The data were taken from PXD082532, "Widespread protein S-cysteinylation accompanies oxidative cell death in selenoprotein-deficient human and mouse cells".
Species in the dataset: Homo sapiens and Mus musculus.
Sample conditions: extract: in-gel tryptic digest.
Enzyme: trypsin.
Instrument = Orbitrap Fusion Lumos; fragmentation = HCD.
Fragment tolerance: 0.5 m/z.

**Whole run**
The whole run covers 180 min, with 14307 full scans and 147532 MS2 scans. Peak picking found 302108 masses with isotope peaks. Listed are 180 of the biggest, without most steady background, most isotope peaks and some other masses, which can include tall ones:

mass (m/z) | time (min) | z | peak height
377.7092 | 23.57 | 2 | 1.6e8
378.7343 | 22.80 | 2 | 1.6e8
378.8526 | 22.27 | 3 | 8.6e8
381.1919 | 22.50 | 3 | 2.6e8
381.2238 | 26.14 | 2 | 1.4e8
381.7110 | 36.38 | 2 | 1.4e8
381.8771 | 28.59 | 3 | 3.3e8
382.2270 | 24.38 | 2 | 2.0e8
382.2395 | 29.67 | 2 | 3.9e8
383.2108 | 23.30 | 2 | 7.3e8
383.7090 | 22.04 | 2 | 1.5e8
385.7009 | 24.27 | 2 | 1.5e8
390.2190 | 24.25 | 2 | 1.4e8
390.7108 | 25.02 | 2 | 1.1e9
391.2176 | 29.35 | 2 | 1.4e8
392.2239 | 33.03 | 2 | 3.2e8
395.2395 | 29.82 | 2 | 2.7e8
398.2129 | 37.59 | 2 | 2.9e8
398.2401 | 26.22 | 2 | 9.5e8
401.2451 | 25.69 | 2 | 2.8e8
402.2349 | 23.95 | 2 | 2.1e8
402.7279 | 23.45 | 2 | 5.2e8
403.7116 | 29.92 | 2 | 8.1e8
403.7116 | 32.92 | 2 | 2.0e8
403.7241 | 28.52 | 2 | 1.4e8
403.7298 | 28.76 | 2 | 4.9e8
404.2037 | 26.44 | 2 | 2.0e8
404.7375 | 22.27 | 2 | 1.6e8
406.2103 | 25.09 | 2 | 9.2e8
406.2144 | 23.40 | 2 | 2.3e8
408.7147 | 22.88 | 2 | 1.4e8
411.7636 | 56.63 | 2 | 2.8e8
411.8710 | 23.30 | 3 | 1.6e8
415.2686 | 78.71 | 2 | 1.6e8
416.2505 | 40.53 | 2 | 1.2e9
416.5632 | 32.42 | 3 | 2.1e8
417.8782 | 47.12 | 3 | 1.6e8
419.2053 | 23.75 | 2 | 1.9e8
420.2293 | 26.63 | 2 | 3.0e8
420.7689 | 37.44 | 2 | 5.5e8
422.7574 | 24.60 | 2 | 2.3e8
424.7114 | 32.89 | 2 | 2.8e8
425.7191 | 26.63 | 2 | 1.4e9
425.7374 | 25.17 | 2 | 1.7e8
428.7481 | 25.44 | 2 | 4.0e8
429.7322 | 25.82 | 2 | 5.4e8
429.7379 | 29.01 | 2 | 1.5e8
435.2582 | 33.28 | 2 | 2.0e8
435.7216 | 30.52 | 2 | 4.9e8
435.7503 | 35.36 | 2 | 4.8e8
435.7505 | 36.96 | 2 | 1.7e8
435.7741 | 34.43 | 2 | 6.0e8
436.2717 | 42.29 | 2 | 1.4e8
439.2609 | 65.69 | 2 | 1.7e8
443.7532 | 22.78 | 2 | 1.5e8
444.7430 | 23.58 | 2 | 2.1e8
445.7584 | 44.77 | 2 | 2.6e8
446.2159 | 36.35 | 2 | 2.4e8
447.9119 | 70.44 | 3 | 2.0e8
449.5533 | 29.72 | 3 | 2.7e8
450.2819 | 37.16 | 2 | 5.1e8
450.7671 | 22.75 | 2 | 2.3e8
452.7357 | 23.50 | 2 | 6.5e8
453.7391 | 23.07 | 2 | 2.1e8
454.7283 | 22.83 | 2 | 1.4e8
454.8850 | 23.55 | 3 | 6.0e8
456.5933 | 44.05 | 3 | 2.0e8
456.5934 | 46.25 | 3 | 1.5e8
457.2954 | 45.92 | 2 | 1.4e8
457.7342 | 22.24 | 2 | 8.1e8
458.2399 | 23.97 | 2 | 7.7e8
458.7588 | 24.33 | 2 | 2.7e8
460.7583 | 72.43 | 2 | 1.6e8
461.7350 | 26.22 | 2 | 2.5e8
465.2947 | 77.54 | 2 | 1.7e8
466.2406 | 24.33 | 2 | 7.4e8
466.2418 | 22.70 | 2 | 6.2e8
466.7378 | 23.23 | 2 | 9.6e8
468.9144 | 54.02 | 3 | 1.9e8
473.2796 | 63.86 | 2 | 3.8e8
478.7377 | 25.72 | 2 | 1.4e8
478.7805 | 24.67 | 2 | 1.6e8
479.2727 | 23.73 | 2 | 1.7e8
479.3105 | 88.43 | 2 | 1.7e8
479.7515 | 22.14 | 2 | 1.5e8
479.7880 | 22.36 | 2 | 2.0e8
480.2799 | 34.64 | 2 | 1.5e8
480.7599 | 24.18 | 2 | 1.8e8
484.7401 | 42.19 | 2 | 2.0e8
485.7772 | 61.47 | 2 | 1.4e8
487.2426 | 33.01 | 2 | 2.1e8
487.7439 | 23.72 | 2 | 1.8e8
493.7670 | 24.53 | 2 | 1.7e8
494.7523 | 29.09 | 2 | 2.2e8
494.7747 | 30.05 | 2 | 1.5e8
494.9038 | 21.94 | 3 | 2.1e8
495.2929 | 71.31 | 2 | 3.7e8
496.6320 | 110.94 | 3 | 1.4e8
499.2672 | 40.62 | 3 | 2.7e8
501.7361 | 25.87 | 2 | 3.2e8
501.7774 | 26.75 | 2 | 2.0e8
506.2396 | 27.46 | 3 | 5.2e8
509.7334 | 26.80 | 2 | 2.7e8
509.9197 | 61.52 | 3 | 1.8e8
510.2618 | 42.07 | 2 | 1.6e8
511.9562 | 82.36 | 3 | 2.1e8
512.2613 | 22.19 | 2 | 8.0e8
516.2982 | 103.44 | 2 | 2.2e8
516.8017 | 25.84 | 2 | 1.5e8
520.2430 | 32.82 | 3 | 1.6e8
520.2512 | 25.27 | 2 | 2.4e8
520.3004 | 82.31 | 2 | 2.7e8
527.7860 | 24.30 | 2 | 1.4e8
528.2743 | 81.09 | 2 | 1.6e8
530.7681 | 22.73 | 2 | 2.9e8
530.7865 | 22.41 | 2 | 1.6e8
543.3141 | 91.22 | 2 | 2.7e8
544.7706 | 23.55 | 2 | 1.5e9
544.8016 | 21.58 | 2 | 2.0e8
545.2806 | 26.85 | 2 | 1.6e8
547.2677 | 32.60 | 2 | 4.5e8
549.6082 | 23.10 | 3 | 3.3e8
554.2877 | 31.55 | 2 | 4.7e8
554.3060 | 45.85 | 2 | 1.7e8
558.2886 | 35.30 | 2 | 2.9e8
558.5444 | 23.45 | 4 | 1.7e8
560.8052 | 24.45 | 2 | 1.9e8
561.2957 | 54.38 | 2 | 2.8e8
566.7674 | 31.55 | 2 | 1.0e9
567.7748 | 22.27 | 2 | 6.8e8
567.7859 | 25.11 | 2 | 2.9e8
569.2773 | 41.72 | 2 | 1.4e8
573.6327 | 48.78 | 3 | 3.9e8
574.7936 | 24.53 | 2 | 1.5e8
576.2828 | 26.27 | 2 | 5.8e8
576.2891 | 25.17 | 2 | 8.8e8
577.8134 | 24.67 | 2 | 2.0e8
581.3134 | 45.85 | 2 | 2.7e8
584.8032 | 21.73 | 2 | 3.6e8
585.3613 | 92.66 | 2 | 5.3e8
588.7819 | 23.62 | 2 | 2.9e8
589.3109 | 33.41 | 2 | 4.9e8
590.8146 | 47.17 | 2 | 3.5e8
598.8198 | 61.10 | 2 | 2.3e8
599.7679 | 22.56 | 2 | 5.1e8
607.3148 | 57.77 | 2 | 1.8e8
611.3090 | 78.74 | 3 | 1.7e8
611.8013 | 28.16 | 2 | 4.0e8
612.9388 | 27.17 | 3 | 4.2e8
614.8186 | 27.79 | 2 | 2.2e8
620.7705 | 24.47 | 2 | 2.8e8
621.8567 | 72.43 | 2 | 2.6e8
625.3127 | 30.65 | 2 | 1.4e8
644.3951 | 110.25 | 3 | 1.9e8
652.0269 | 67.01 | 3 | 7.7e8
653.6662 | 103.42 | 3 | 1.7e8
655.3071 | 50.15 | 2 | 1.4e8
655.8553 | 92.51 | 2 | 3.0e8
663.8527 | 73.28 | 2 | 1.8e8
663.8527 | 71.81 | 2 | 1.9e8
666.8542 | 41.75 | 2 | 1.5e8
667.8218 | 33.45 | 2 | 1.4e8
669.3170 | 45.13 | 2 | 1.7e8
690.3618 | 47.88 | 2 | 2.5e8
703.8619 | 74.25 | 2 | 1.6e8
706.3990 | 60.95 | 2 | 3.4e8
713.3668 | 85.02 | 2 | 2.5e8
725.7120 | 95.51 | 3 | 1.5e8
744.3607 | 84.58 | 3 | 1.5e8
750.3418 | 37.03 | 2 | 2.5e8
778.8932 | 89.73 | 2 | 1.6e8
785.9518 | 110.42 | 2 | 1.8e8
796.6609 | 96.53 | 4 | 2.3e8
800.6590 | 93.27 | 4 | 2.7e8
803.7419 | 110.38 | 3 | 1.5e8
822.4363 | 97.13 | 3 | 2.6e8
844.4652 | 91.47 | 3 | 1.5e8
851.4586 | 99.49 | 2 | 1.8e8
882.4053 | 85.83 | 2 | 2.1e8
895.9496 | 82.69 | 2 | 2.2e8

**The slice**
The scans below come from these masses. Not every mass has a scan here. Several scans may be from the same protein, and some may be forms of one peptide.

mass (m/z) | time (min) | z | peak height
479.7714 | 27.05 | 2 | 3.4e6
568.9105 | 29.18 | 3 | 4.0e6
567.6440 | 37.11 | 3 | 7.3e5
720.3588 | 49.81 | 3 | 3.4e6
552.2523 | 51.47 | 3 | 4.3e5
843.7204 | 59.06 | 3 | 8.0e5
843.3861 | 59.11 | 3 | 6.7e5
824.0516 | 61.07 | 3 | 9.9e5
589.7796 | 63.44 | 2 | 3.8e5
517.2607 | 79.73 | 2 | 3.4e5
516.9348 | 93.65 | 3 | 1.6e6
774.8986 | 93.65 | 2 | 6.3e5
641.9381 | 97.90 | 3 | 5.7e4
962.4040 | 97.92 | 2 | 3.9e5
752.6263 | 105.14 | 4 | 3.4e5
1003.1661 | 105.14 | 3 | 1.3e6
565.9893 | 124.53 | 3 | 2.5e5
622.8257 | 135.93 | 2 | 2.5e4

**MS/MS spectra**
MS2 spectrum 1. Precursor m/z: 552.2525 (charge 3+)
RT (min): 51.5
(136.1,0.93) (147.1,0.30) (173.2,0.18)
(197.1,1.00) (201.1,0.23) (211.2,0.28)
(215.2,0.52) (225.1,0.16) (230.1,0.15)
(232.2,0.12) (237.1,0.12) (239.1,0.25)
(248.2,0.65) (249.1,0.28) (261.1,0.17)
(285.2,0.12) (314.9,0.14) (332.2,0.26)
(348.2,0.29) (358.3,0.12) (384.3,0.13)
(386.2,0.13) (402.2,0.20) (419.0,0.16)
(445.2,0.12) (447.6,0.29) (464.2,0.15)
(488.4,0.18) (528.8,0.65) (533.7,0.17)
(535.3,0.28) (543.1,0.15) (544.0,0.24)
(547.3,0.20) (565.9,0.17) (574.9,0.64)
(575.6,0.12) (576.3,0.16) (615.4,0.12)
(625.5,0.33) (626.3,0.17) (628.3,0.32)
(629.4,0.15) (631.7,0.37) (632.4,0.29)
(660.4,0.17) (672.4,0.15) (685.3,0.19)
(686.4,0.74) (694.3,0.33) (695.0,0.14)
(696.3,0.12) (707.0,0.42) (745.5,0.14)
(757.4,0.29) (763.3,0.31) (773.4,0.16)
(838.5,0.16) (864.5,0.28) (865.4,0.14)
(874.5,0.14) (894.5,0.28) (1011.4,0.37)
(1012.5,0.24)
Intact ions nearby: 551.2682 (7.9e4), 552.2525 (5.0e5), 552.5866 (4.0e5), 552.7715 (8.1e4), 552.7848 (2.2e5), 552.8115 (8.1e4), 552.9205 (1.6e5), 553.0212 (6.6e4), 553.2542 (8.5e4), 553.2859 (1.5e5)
ID: EIYTHFTC[Nethylmaleimide]ATDTK, 0.99
Source protein: Guanine nucleotide-binding protein G(i) subunit alpha-2 (GNAI2, P04899, Homo sapiens) (or a close relative)
Explained peaks:
147.1  y1
248.2  y2
464.2  y4
535.3  y5
864.5  y7
1011.4  y8
574.9  y9^2
625.5  y10^2
707.0  y11^2
230.1  y2-18
225.1  b2-18
773.4  b6-18
874.5  b7-18
215.2  a2
763.3  y6 or y12^2
136.1  immonium Y
865.4  y7+i
1012.5  y8+i

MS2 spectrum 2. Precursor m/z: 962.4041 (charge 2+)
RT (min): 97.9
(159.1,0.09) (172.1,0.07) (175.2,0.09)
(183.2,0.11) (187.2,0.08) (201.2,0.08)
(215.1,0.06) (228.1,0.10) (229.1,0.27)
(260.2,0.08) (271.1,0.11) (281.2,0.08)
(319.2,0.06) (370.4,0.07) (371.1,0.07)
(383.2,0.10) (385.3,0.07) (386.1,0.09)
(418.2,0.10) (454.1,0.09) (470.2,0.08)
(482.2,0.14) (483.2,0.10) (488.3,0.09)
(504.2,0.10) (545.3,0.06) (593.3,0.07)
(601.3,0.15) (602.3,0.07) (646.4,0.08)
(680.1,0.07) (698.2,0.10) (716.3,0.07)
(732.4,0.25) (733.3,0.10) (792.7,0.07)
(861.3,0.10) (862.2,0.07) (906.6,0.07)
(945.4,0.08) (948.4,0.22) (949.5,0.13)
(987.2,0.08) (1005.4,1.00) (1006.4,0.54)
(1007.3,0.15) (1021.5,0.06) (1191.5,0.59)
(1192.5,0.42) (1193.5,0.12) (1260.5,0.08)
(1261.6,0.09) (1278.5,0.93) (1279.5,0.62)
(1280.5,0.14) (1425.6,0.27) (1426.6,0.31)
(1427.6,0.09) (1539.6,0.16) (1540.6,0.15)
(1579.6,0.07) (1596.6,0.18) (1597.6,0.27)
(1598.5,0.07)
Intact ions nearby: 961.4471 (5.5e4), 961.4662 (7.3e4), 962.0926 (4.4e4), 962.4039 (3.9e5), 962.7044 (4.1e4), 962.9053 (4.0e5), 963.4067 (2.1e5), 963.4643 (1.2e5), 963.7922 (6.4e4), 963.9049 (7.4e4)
ID: LDVGNFSWGSEC[Nethylmaleimide]C[Nethylmaleimide]TR, 0.99
Source protein: Small ribosomal subunit protein eS8 (RPS8, P62241, Homo sapiens)
Explained peaks:
175.2  y1
504.2  y3
732.4  y4
861.3  y5
948.4  y6
1005.4  y7
1191.5  y8
1278.5  y9
1425.6  y10
1539.6  y11
1596.6  y12
229.1  b2
385.3  b4
646.4  b6
1260.5  y9-18
1261.6  y9-17
1579.6  y12-17
482.2  b5-17
716.3  b7-17
201.2  a2
159.1  immonium W
862.2  y5+i
949.5  y6+i
1006.4  y7+i
1279.5  y9+i
1540.6  y11+i

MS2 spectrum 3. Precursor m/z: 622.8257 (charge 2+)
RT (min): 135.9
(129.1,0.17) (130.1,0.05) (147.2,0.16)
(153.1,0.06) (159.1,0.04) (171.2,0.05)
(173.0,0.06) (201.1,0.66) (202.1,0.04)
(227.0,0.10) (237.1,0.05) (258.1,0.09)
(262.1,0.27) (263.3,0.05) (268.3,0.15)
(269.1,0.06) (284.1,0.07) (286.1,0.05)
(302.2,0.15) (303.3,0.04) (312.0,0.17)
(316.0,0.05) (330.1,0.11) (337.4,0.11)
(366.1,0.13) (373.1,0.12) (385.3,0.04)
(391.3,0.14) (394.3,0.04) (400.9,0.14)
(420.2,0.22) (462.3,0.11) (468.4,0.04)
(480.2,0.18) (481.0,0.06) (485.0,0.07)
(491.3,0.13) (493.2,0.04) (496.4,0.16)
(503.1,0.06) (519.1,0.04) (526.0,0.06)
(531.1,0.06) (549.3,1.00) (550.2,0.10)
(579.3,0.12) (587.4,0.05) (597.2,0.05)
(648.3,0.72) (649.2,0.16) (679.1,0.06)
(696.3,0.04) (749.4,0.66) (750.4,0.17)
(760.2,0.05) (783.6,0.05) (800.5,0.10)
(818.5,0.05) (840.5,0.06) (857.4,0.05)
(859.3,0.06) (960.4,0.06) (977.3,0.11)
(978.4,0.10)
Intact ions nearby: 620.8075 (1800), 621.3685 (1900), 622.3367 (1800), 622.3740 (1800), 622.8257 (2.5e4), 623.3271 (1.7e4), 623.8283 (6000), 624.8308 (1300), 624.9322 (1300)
ID: [Myristoyl]-GC[Nethylmaleimide]TVSAEDK, 0.90
Source protein: Guanine nucleotide-binding protein G(i) subunit alpha-2 (GNAI2, P04899, Homo sapiens)
Explained peaks:
147.2  y1
262.1  y2
391.3  y3
462.3  y4
549.3  y5
648.3  y6
749.4  y7
977.3  y8
268.3  b1
496.4  b2
597.2  b3
696.3  b4
783.6  b5
129.1  y1-18
373.1  y3-18
960.4  y8-17
579.3  b3-18
468.4  a2
550.2  y5+i
649.2  y6+i
750.4  y7+i

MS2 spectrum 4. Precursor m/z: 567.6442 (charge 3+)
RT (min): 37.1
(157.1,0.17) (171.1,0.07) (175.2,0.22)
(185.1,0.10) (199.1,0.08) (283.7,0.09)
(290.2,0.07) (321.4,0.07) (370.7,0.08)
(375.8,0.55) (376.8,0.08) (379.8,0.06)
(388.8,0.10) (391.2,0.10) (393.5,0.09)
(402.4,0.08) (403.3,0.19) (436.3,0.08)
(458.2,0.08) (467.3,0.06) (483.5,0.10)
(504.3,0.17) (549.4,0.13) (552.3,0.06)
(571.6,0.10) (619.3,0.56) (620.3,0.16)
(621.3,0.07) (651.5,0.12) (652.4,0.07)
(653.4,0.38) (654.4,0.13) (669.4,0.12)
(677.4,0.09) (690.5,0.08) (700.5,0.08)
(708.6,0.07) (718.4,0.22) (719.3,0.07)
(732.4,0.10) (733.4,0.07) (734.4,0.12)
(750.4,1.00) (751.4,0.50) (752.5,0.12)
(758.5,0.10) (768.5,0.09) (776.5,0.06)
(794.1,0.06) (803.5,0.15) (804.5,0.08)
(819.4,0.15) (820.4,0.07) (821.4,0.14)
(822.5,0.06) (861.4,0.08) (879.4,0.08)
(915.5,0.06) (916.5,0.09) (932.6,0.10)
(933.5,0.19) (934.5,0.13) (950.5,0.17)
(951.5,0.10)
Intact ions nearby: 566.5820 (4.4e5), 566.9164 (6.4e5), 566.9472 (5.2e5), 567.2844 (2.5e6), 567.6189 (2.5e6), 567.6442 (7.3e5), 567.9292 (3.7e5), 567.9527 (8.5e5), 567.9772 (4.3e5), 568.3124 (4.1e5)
ID: [Acetyl]-KKAEAVVNTVDISER, 0.85
Source protein: pre-rRNA 2'-O-ribose RNA methyltransferase FTSJ3 (FTSJ3, Q8IY81, Homo sapiens)
Explained peaks:
175.2  y1
391.2  y3
504.3  y4
619.3  y5
718.4  y6
819.4  y7
933.5  y8
467.3  y8^2
171.1  b1
669.4  b6
768.5  b7
157.1  y1-18
915.5  y8-18
916.5  y8-17
552.3  b5-18
651.5  b6-18
375.8  b7-18^2
483.5  b9-18^2
690.5  b13-18^2
620.3  y5+i
719.3  y6+i
820.4  y7+i
934.5  y8+i

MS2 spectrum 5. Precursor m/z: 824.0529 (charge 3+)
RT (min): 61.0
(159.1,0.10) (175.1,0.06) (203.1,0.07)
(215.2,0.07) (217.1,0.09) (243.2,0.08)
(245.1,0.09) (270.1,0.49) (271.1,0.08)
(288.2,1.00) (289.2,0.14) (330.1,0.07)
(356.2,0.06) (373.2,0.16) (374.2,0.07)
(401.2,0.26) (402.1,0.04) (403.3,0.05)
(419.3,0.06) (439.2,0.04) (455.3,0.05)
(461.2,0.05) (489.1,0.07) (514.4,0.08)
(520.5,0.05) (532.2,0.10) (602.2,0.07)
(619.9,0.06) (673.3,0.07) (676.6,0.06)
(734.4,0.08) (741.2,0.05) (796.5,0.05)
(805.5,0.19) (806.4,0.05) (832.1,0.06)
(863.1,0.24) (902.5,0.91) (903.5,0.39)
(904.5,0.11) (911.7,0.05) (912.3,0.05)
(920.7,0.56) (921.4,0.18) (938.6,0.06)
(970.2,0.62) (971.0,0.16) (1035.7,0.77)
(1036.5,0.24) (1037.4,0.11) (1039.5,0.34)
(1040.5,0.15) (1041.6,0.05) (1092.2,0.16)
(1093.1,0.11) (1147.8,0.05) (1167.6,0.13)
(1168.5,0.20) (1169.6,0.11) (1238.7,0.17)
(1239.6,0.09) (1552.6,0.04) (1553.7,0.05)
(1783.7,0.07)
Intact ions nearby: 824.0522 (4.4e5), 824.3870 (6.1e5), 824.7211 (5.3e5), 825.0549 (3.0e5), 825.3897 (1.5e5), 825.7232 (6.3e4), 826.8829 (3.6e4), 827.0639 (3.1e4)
ID: ASEIMVDDEELAQHPATTEDIR, 0.99
Source protein: pre-rRNA 2'-O-ribose RNA methyltransferase FTSJ3 (FTSJ3, Q8IY81, Homo sapiens)
Explained peaks:
175.1  y1
288.2  y2
734.4  y6
902.5  y8
1039.5  y9
520.5  y9^2
1167.6  y10
1238.7  y11
619.9  y11^2
676.6  y12^2
741.2  y13^2
863.1  y15^2
920.7  y16^2
1035.7  y18^2
159.1  b2
401.2  b4
796.5  y14-18^2
270.1  b3-18
373.2  a4
514.4  b5-18 or y4-18
532.2  y4 or b5
805.5  y14^2 or y7
970.2  y17^2 or b18^2
1092.2  y19^2 or b20^2
402.1  b4+i
903.5  y8+i
1040.5  y9+i
1239.6  y11+i

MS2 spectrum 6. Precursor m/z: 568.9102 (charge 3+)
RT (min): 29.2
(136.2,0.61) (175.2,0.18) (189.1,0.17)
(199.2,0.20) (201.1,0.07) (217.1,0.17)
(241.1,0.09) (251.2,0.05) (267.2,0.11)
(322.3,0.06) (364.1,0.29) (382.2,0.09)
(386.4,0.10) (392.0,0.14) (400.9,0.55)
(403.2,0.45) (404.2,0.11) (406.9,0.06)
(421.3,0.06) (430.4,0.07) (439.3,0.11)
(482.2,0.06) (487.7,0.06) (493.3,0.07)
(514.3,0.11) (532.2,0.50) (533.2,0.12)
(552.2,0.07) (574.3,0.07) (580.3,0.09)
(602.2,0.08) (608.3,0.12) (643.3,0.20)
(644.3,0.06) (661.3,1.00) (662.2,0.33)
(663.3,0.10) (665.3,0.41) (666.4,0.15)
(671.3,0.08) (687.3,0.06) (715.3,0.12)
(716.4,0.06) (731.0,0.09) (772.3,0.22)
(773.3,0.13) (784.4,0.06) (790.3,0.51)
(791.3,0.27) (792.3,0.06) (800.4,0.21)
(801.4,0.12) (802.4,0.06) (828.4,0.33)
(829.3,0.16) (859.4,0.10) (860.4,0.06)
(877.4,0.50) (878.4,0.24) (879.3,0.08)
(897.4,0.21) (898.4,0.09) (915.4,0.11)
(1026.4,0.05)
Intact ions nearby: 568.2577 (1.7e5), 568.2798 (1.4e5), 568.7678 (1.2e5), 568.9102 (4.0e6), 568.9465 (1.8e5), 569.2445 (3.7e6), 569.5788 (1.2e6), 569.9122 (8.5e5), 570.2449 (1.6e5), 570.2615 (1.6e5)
ID: IIHEDGYSEEEC[Nethylmaleimide]R, 0.99
Source protein: Guanine nucleotide-binding protein G(i) subunit alpha-2 (GNAI2, P04899, Homo sapiens)
Explained peaks:
175.2  y1
403.2  y2
532.2  y3
661.3  y4
790.3  y5
877.4  y6
439.3  y6^2
671.3  y10^2
493.3  b4
608.3  b5
665.3  b6
828.4  b7
915.4  b8
772.3  y5-18
859.4  y6-18
731.0  y11-18^2
897.4  b8-18
1026.4  b9-18
199.2  a2
136.2  immonium Y
404.2  y2+i
533.2  y3+i
662.2  y4+i
666.4  b6+i
791.3  y5+i
829.3  b7+i
860.4  y6-18+i
878.4  y6+i
898.4  b8-18+i

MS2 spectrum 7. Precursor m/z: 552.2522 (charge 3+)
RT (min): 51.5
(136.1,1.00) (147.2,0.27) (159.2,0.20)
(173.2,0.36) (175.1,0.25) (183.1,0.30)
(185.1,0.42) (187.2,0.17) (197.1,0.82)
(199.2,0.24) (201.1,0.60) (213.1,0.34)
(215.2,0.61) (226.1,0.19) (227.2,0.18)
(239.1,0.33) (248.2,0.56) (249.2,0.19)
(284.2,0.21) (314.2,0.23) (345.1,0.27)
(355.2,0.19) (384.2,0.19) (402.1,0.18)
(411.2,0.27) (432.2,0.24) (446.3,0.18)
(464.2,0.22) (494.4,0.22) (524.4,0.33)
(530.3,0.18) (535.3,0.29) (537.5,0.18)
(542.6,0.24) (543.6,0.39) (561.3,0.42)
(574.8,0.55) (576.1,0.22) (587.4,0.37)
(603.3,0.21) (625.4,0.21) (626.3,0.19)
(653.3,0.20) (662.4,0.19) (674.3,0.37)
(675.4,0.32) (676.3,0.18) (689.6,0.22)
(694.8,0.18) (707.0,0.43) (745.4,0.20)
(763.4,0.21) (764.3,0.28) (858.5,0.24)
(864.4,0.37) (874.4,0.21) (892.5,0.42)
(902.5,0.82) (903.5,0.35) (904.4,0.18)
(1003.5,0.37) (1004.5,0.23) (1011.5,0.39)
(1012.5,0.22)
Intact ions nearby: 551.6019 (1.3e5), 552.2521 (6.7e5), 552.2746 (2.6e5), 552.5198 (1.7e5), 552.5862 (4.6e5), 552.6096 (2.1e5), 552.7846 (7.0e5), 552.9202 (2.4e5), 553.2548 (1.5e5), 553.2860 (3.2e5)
The same precursor as scan 1 and at about the same time. Shared peaks include that scan's y2, y4, y5, y7, y8, y9^2, y10^2 and y11^2.
ID: EIYTHFTC[Nethylmaleimide]ATDTK, 0.99
Source protein: Guanine nucleotide-binding protein G(i) subunit alpha-2 (GNAI2, P04899, Homo sapiens) (or a close relative)
Explained peaks:
147.2  y1
248.2  y2
464.2  y4
535.3  y5
864.4  y7
1011.5  y8
574.8  y9^2
625.4  y10^2
707.0  y11^2
892.5  b7
446.3  y4-18
745.4  y6-18
587.4  b9-18^2
215.2  a2
763.4  y6 or y12^2
136.1  immonium Y
1012.5  y8+i

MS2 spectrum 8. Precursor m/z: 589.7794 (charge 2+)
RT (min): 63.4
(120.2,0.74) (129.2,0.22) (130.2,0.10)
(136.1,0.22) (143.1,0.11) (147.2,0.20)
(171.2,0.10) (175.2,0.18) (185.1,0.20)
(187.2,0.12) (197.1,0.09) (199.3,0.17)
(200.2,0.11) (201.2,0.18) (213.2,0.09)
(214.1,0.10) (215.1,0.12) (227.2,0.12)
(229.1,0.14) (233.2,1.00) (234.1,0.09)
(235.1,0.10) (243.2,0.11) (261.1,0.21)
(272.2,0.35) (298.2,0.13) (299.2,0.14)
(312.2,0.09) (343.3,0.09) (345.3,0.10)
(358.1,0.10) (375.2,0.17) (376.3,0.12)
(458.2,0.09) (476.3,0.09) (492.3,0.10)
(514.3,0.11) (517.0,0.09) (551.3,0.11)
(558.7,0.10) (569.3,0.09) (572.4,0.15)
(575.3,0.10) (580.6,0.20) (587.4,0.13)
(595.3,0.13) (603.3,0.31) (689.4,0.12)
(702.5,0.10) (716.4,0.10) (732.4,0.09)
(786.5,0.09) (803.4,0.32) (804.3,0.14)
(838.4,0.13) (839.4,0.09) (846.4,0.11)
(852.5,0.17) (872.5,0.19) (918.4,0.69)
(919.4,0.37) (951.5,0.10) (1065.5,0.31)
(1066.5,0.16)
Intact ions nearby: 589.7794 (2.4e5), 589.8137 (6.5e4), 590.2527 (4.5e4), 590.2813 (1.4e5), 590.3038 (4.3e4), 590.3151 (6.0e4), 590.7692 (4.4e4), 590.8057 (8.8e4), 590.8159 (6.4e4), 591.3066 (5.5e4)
ID: LFDSIC[Nethylmaleimide]NNK, 0.99
Source protein: Guanine nucleotide-binding protein G(i) subunit alpha-2 (GNAI2, P04899, Homo sapiens) (or a close relative)
Explained peaks:
147.2  y1
375.2  y3
603.3  y4
716.4  y5
803.4  y6
918.4  y7
1065.5  y8
129.2  y1-18
233.2  a2
243.2  b2-18 or y2-18
261.1  y2 or b2
358.1  b3-18 or y3-17
120.2  immonium F
919.4  y7+i
1066.5  y8+i

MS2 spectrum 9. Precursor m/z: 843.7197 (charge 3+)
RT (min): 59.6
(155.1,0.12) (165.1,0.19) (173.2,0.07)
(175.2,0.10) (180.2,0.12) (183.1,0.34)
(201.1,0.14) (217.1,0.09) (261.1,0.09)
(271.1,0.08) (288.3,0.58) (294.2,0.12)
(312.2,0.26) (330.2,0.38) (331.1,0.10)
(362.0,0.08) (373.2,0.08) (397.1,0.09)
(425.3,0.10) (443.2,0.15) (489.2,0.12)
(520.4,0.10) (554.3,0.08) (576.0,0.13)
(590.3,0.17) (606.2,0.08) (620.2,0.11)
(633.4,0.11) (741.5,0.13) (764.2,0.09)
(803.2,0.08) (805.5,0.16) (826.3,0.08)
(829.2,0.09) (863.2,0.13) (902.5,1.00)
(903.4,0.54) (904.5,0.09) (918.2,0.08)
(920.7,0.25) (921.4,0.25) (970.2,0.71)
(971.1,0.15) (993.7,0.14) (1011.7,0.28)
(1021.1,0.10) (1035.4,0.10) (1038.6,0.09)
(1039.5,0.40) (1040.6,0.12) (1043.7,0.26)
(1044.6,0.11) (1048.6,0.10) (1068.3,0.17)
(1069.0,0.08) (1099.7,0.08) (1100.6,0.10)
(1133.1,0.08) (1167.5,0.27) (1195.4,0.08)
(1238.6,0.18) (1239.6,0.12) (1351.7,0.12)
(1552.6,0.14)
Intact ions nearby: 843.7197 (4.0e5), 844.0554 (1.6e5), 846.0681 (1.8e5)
Relative to scan 5, this peptide measures about 59.00 Da heavier. The peaks in common include scan 5's y2, y8, y9, y9^2, y10, y11, y11^2 and y16^2.
ID: [Carbamyl]-ASEIM[Oxidation]VDDEELAQHPATTEDIR, 0.70
Source protein: pre-rRNA 2'-O-ribose RNA methyltransferase FTSJ3 (FTSJ3, Q8IY81, Homo sapiens), if the peptide is right
Explained peaks:
175.2  y1
288.3  y2
633.4  y5
902.5  y8
1039.5  y9
520.4  y9^2
1167.5  y10
1238.6  y11
620.2  y11^2
1351.7  y12
920.7  y16^2
970.2  y17^2
1043.7  y18^2
271.1  y2-17
863.2  y15^2 or b15^2
903.4  y8+i
1040.6  y9+i
1239.6  y11+i

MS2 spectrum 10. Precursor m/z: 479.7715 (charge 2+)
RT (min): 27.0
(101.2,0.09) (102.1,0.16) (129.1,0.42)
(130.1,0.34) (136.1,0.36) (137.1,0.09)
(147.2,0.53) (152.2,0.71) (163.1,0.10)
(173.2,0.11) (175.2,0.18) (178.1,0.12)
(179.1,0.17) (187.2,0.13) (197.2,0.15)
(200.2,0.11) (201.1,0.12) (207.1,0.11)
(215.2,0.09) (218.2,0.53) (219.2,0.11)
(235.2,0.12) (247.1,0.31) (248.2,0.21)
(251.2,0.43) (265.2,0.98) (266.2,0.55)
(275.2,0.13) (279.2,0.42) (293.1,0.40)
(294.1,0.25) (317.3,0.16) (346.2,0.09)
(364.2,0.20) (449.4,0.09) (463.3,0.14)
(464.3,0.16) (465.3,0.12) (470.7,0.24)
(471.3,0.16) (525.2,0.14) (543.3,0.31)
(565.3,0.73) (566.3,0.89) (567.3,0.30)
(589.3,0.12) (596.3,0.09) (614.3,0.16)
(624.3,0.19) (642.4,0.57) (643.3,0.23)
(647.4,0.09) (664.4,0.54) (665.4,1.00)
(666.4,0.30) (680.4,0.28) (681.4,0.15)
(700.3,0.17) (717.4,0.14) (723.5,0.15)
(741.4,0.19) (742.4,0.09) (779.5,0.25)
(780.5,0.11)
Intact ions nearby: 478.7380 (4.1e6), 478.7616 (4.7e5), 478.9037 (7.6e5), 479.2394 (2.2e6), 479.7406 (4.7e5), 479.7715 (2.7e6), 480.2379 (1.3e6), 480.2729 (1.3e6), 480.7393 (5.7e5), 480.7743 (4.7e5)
ID: [Acetyl]-HVTYVVAK, 0.50
Source protein: pre-rRNA 2'-O-ribose RNA methyltransferase FTSJ3 (FTSJ3, Q8IY81, Homo sapiens), if the peptide is right
Explained peaks:
147.2  y1
218.2  y2
317.3  y3
680.4  y6
779.5  y7
279.2  b2
543.3  b4
642.4  b5
741.4  b6
129.1  y1-18
200.2  y2-18
201.1  y2-17
525.2  b4-18
624.3  b5-18
723.5  b6-18
152.2  a1
251.2  a2
136.1  immonium Y
643.3  b5+i
681.4  y6+i
742.4  b6+i
780.5  y7+i

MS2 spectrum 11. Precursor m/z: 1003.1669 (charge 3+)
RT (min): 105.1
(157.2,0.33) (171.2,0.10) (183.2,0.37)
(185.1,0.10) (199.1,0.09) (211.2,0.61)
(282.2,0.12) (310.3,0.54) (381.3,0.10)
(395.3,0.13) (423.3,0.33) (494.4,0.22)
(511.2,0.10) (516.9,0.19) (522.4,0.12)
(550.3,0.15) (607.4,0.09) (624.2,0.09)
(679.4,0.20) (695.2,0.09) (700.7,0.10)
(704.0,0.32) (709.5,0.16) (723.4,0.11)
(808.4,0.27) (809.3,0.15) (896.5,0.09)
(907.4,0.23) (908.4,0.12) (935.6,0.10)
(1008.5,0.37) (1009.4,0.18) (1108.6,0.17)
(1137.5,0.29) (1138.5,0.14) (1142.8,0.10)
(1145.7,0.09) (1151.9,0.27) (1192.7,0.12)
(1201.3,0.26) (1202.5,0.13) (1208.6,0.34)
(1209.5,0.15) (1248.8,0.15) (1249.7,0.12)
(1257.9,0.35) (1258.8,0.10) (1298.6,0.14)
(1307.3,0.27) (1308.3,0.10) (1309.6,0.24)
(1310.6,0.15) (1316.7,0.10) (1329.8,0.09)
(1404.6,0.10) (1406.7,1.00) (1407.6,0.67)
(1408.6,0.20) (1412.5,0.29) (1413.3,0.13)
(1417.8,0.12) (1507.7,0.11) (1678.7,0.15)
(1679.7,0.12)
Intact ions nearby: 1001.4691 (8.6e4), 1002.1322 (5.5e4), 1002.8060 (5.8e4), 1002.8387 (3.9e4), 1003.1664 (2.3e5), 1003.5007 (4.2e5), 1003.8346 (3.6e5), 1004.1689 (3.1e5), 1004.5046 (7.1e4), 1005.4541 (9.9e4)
ID: AIPLVLVSGNHDIGNTPTAETVEEFC[Nethylmaleimide]R, 0.99
Source protein: Serine/threonine-protein phosphatase CPPED1 (CPPED1, Q9BRF8, Homo sapiens)
Explained peaks:
550.3  y3
679.4  y4
808.4  y5
907.4  y6
1008.5  y7
1137.5  y8
1208.6  y9
1309.6  y10
1406.7  y11
704.0  y11^2
1507.7  y12
1678.7  y14
896.5  y15^2
1151.9  y20^2
1201.3  y21^2
1257.9  y22^2
1307.3  y23^2
1412.5  y25^2
185.1  b2
282.2  b3
395.3  b4
494.4  b5
607.4  b6
1329.8  b13
1248.8  y22-18^2
157.2  a2 or y1-18
809.3  y5+i
908.4  y6+i
1009.4  y7+i
1138.5  y8+i
1209.5  y9+i
1310.6  y10+i
1407.6  y11+i
1679.7  y14+i

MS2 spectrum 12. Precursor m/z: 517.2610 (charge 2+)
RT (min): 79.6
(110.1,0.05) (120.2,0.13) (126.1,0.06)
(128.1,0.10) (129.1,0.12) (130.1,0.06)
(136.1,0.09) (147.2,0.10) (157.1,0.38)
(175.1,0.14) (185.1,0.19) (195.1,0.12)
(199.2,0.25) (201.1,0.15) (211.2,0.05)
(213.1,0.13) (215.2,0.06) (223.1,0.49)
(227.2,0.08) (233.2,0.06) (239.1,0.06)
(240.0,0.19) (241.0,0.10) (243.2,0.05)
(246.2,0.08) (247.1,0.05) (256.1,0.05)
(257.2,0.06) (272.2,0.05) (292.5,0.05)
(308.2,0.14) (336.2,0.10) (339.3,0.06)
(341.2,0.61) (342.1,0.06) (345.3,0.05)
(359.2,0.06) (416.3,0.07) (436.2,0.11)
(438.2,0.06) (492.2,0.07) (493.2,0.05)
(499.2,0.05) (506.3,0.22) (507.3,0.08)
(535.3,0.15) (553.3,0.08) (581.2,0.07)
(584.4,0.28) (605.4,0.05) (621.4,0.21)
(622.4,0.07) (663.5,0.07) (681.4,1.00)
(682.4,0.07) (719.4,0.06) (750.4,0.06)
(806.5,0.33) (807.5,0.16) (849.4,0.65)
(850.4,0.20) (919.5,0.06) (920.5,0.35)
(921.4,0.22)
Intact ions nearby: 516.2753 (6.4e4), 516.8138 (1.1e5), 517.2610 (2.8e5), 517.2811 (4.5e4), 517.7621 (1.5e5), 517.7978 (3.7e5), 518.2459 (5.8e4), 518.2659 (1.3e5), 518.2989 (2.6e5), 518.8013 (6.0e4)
ID: LAC[Nethylmaleimide]DFLAR, 0.99
Source protein: pre-rRNA 2'-O-ribose RNA methyltransferase FTSJ3 (FTSJ3, Q8IY81, Homo sapiens)
Explained peaks:
175.1  y1
246.2  y2
359.2  y3
506.3  y4
621.4  y5
849.4  y6
920.5  y7
185.1  b2
341.2  y3-18
157.1  a2
120.2  immonium F
507.3  y4+i
622.4  y5+i
850.4  y6+i
921.4  y7+i

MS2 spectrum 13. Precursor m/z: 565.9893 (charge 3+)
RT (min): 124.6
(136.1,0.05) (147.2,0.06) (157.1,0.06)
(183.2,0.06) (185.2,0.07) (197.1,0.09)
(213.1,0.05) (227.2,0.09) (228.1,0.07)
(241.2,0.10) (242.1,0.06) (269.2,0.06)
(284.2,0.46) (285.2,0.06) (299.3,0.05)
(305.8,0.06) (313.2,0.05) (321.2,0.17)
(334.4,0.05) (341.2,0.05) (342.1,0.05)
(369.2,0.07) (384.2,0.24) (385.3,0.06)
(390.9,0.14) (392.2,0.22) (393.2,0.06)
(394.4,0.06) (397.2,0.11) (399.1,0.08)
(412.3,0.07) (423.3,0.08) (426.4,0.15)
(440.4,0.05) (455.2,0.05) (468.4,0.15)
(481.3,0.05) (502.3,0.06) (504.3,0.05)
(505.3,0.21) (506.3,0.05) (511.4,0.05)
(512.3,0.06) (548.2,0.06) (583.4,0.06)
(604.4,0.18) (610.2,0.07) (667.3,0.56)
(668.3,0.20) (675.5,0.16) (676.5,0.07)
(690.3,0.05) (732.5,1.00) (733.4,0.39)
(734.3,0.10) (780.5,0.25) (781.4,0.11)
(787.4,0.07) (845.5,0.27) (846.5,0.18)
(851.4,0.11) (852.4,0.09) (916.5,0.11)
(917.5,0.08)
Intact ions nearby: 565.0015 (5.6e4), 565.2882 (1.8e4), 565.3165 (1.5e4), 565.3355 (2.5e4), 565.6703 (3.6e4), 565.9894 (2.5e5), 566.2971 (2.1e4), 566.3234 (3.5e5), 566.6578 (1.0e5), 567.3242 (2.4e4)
ID: [Acetyl]-ILDPEGLALGAVIASSK, 0.85
Source protein: pre-rRNA 2'-O-ribose RNA methyltransferase FTSJ3 (FTSJ3, Q8IY81, Homo sapiens)
Explained peaks:
147.2  y1
321.2  y3
392.2  y4
505.3  y5
604.4  y6
675.5  y7
732.5  y8
845.5  y9
423.3  y9^2
916.5  y10
269.2  b2
384.2  b3
481.3  b4
610.2  b5
667.3  b6
780.5  b7
390.9  b7^2
851.4  b8
426.4  b8^2
511.4  b10^2
502.3  b10-18^2
241.2  a2
385.3  b3+i
393.2  y4+i
668.3  b6+i
676.5  y7+i
733.4  y8+i
781.4  b7+i
846.5  y9+i
917.5  y10+i

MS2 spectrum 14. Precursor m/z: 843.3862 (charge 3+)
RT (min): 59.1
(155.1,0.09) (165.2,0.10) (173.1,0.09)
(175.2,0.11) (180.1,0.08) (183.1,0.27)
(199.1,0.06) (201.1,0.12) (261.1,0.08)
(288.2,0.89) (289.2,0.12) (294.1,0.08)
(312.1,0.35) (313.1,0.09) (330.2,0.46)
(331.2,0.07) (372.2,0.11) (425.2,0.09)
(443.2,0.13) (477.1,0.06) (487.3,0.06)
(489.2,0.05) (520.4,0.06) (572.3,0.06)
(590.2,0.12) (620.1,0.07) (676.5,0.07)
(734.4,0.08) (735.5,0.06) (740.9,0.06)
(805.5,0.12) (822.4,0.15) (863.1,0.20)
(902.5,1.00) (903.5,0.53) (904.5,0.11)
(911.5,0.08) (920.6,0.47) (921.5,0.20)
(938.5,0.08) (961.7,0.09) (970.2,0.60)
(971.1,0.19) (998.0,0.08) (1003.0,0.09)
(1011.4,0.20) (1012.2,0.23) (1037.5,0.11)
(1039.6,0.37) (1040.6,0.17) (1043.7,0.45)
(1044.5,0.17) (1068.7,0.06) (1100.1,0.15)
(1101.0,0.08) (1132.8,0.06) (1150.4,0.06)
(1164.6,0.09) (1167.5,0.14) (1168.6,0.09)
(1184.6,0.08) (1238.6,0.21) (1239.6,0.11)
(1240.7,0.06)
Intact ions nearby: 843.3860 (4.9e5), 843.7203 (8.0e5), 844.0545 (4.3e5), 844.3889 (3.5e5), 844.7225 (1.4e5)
Against scan 5, this peptide measures about 58.00 Da heavier. Recurring here: that scan's y9^2, y10, y11, y11^2, y12^2, y13^2, y15^2 and y16^2.
ID: [Acetyl]-ASEIM[Oxidation]VDDEELAQHPATTEDIR, 0.80
Source protein: pre-rRNA 2'-O-ribose RNA methyltransferase FTSJ3 (FTSJ3, Q8IY81, Homo sapiens), if the peptide is right
Explained peaks:
175.2  y1
288.2  y2
734.4  y6
902.5  y8
1039.6  y9
520.4  y9^2
1167.5  y10
1238.6  y11
620.1  y11^2
676.5  y12^2
740.9  y13^2
863.1  y15^2
920.6  y16^2
970.2  y17^2
1043.7  y18^2
1100.1  y19^2
1164.6  y20^2
201.1  b2
330.2  b3
443.2  b4
590.2  b5
911.5  y16-18^2
183.1  b2-18
312.1  b3-18
425.2  b4-18
572.3  b5-18
173.1  a2
805.5  y7 or y14^2
903.5  y8+i
1040.6  y9+i
1168.6  y10+i
1239.6  y11+i

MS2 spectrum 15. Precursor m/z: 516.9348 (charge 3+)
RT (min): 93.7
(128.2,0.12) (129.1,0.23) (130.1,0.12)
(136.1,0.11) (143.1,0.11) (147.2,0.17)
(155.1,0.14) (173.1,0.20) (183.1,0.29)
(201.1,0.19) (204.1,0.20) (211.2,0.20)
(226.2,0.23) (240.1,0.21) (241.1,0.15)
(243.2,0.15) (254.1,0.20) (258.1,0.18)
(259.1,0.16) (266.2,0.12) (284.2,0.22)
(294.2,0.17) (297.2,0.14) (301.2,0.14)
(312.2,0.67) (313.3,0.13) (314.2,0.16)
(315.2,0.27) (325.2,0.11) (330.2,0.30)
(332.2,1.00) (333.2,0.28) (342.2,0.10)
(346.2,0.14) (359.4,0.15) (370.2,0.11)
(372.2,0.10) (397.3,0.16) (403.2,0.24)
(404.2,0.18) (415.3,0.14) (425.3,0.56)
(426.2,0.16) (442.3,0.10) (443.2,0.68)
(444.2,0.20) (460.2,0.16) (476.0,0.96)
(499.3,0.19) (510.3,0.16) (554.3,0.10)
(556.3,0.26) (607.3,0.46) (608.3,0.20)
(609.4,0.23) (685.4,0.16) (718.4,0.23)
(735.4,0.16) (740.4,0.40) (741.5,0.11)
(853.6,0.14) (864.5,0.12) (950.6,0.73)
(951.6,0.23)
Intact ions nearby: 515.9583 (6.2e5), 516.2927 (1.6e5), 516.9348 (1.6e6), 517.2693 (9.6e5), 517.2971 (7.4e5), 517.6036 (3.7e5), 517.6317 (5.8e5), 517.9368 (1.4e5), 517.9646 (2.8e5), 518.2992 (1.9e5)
ID: [Acetyl]-ISSLLEEQFQQGK, 0.85
Source protein: Small ribosomal subunit protein eS8 (RPS8, P62241, Homo sapiens)
Explained peaks:
147.2  y1
204.1  y2
332.2  y3
460.2  y4
607.3  y5
735.4  y6
864.5  y7
243.2  b2
330.2  b3
443.2  b4
556.3  b5
685.4  b6
609.4  b10^2
129.1  y1-18
314.2  y3-18
315.2  y3-17
312.2  b3-18
425.3  b4-18
128.2  a1
426.2  b4-18+i
444.2  b4+i
608.3  y5+i

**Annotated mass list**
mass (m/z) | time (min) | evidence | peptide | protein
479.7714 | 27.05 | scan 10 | [Acetyl]-HVTYVVAK (only a guess) | FTSJ3, if the peptide is right
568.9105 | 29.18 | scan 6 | IIHEDGYSEEEC[Nethylmaleimide]R | GNAI2
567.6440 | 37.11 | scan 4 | [Acetyl]-KKAEAVVNTVDISER | FTSJ3
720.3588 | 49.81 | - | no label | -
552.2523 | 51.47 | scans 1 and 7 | EIYTHFTC[Nethylmaleimide]ATDTK | GNAI2 (or a close relative)
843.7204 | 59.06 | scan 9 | [Carbamyl]-ASEIM[Oxidation]VDDEELAQHPATTEDIR (uncertain) | FTSJ3, if the peptide is right
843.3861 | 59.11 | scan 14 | [Acetyl]-ASEIM[Oxidation]VDDEELAQHPATTEDIR (uncertain) | FTSJ3, if the peptide is right
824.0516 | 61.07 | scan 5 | ASEIMVDDEELAQHPATTEDIR | FTSJ3
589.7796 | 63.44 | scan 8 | LFDSIC[Nethylmaleimide]NNK | GNAI2 (or a close relative)
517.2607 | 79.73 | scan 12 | LAC[Nethylmaleimide]DFLAR | FTSJ3
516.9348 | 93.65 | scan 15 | [Acetyl]-ISSLLEEQFQQGK | RPS8
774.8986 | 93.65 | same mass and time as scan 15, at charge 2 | [Acetyl]-ISSLLEEQFQQGK | RPS8
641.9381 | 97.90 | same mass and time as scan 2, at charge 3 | LDVGNFSWGSEC[Nethylmaleimide]C[Nethylmaleimide]TR | RPS8
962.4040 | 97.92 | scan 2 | LDVGNFSWGSEC[Nethylmaleimide]C[Nethylmaleimide]TR | RPS8
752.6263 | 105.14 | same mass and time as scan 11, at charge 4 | AIPLVLVSGNHDIGNTPTAETVEEFC[Nethylmaleimide]R | CPPED1
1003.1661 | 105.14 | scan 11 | AIPLVLVSGNHDIGNTPTAETVEEFC[Nethylmaleimide]R | CPPED1
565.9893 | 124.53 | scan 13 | [Acetyl]-ILDPEGLALGAVIASSK | FTSJ3
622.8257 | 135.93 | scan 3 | [Myristoyl]-GC[Nethylmaleimide]TVSAEDK | GNAI2

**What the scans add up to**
- Scans 1, 3, 6, 7 and 8: 4 peptides of Guanine nucleotide-binding protein G(i) subunit alpha-2 (GNAI2, P04899, Homo sapiens). These scans cover residues 2-10, 55-67, 250-258 and 319-331 of its 355 residues. 2 of the peptides could also come from a close relative.
- Scans 2 and 15: 2 peptides of Small ribosomal subunit protein eS8 (RPS8, P62241, Homo sapiens). These scans cover residues 60-74 and 158-170 of its 208 residues.
- Scans 4, 5, 12 and 13: 4 peptides of pre-rRNA 2'-O-ribose RNA methyltransferase FTSJ3 (FTSJ3, Q8IY81, Homo sapiens). These scans cover residues 143-150, 270-291, 662-678 and 762-776 of its 847 residues. Scans 9, 10 and 14 may belong here too.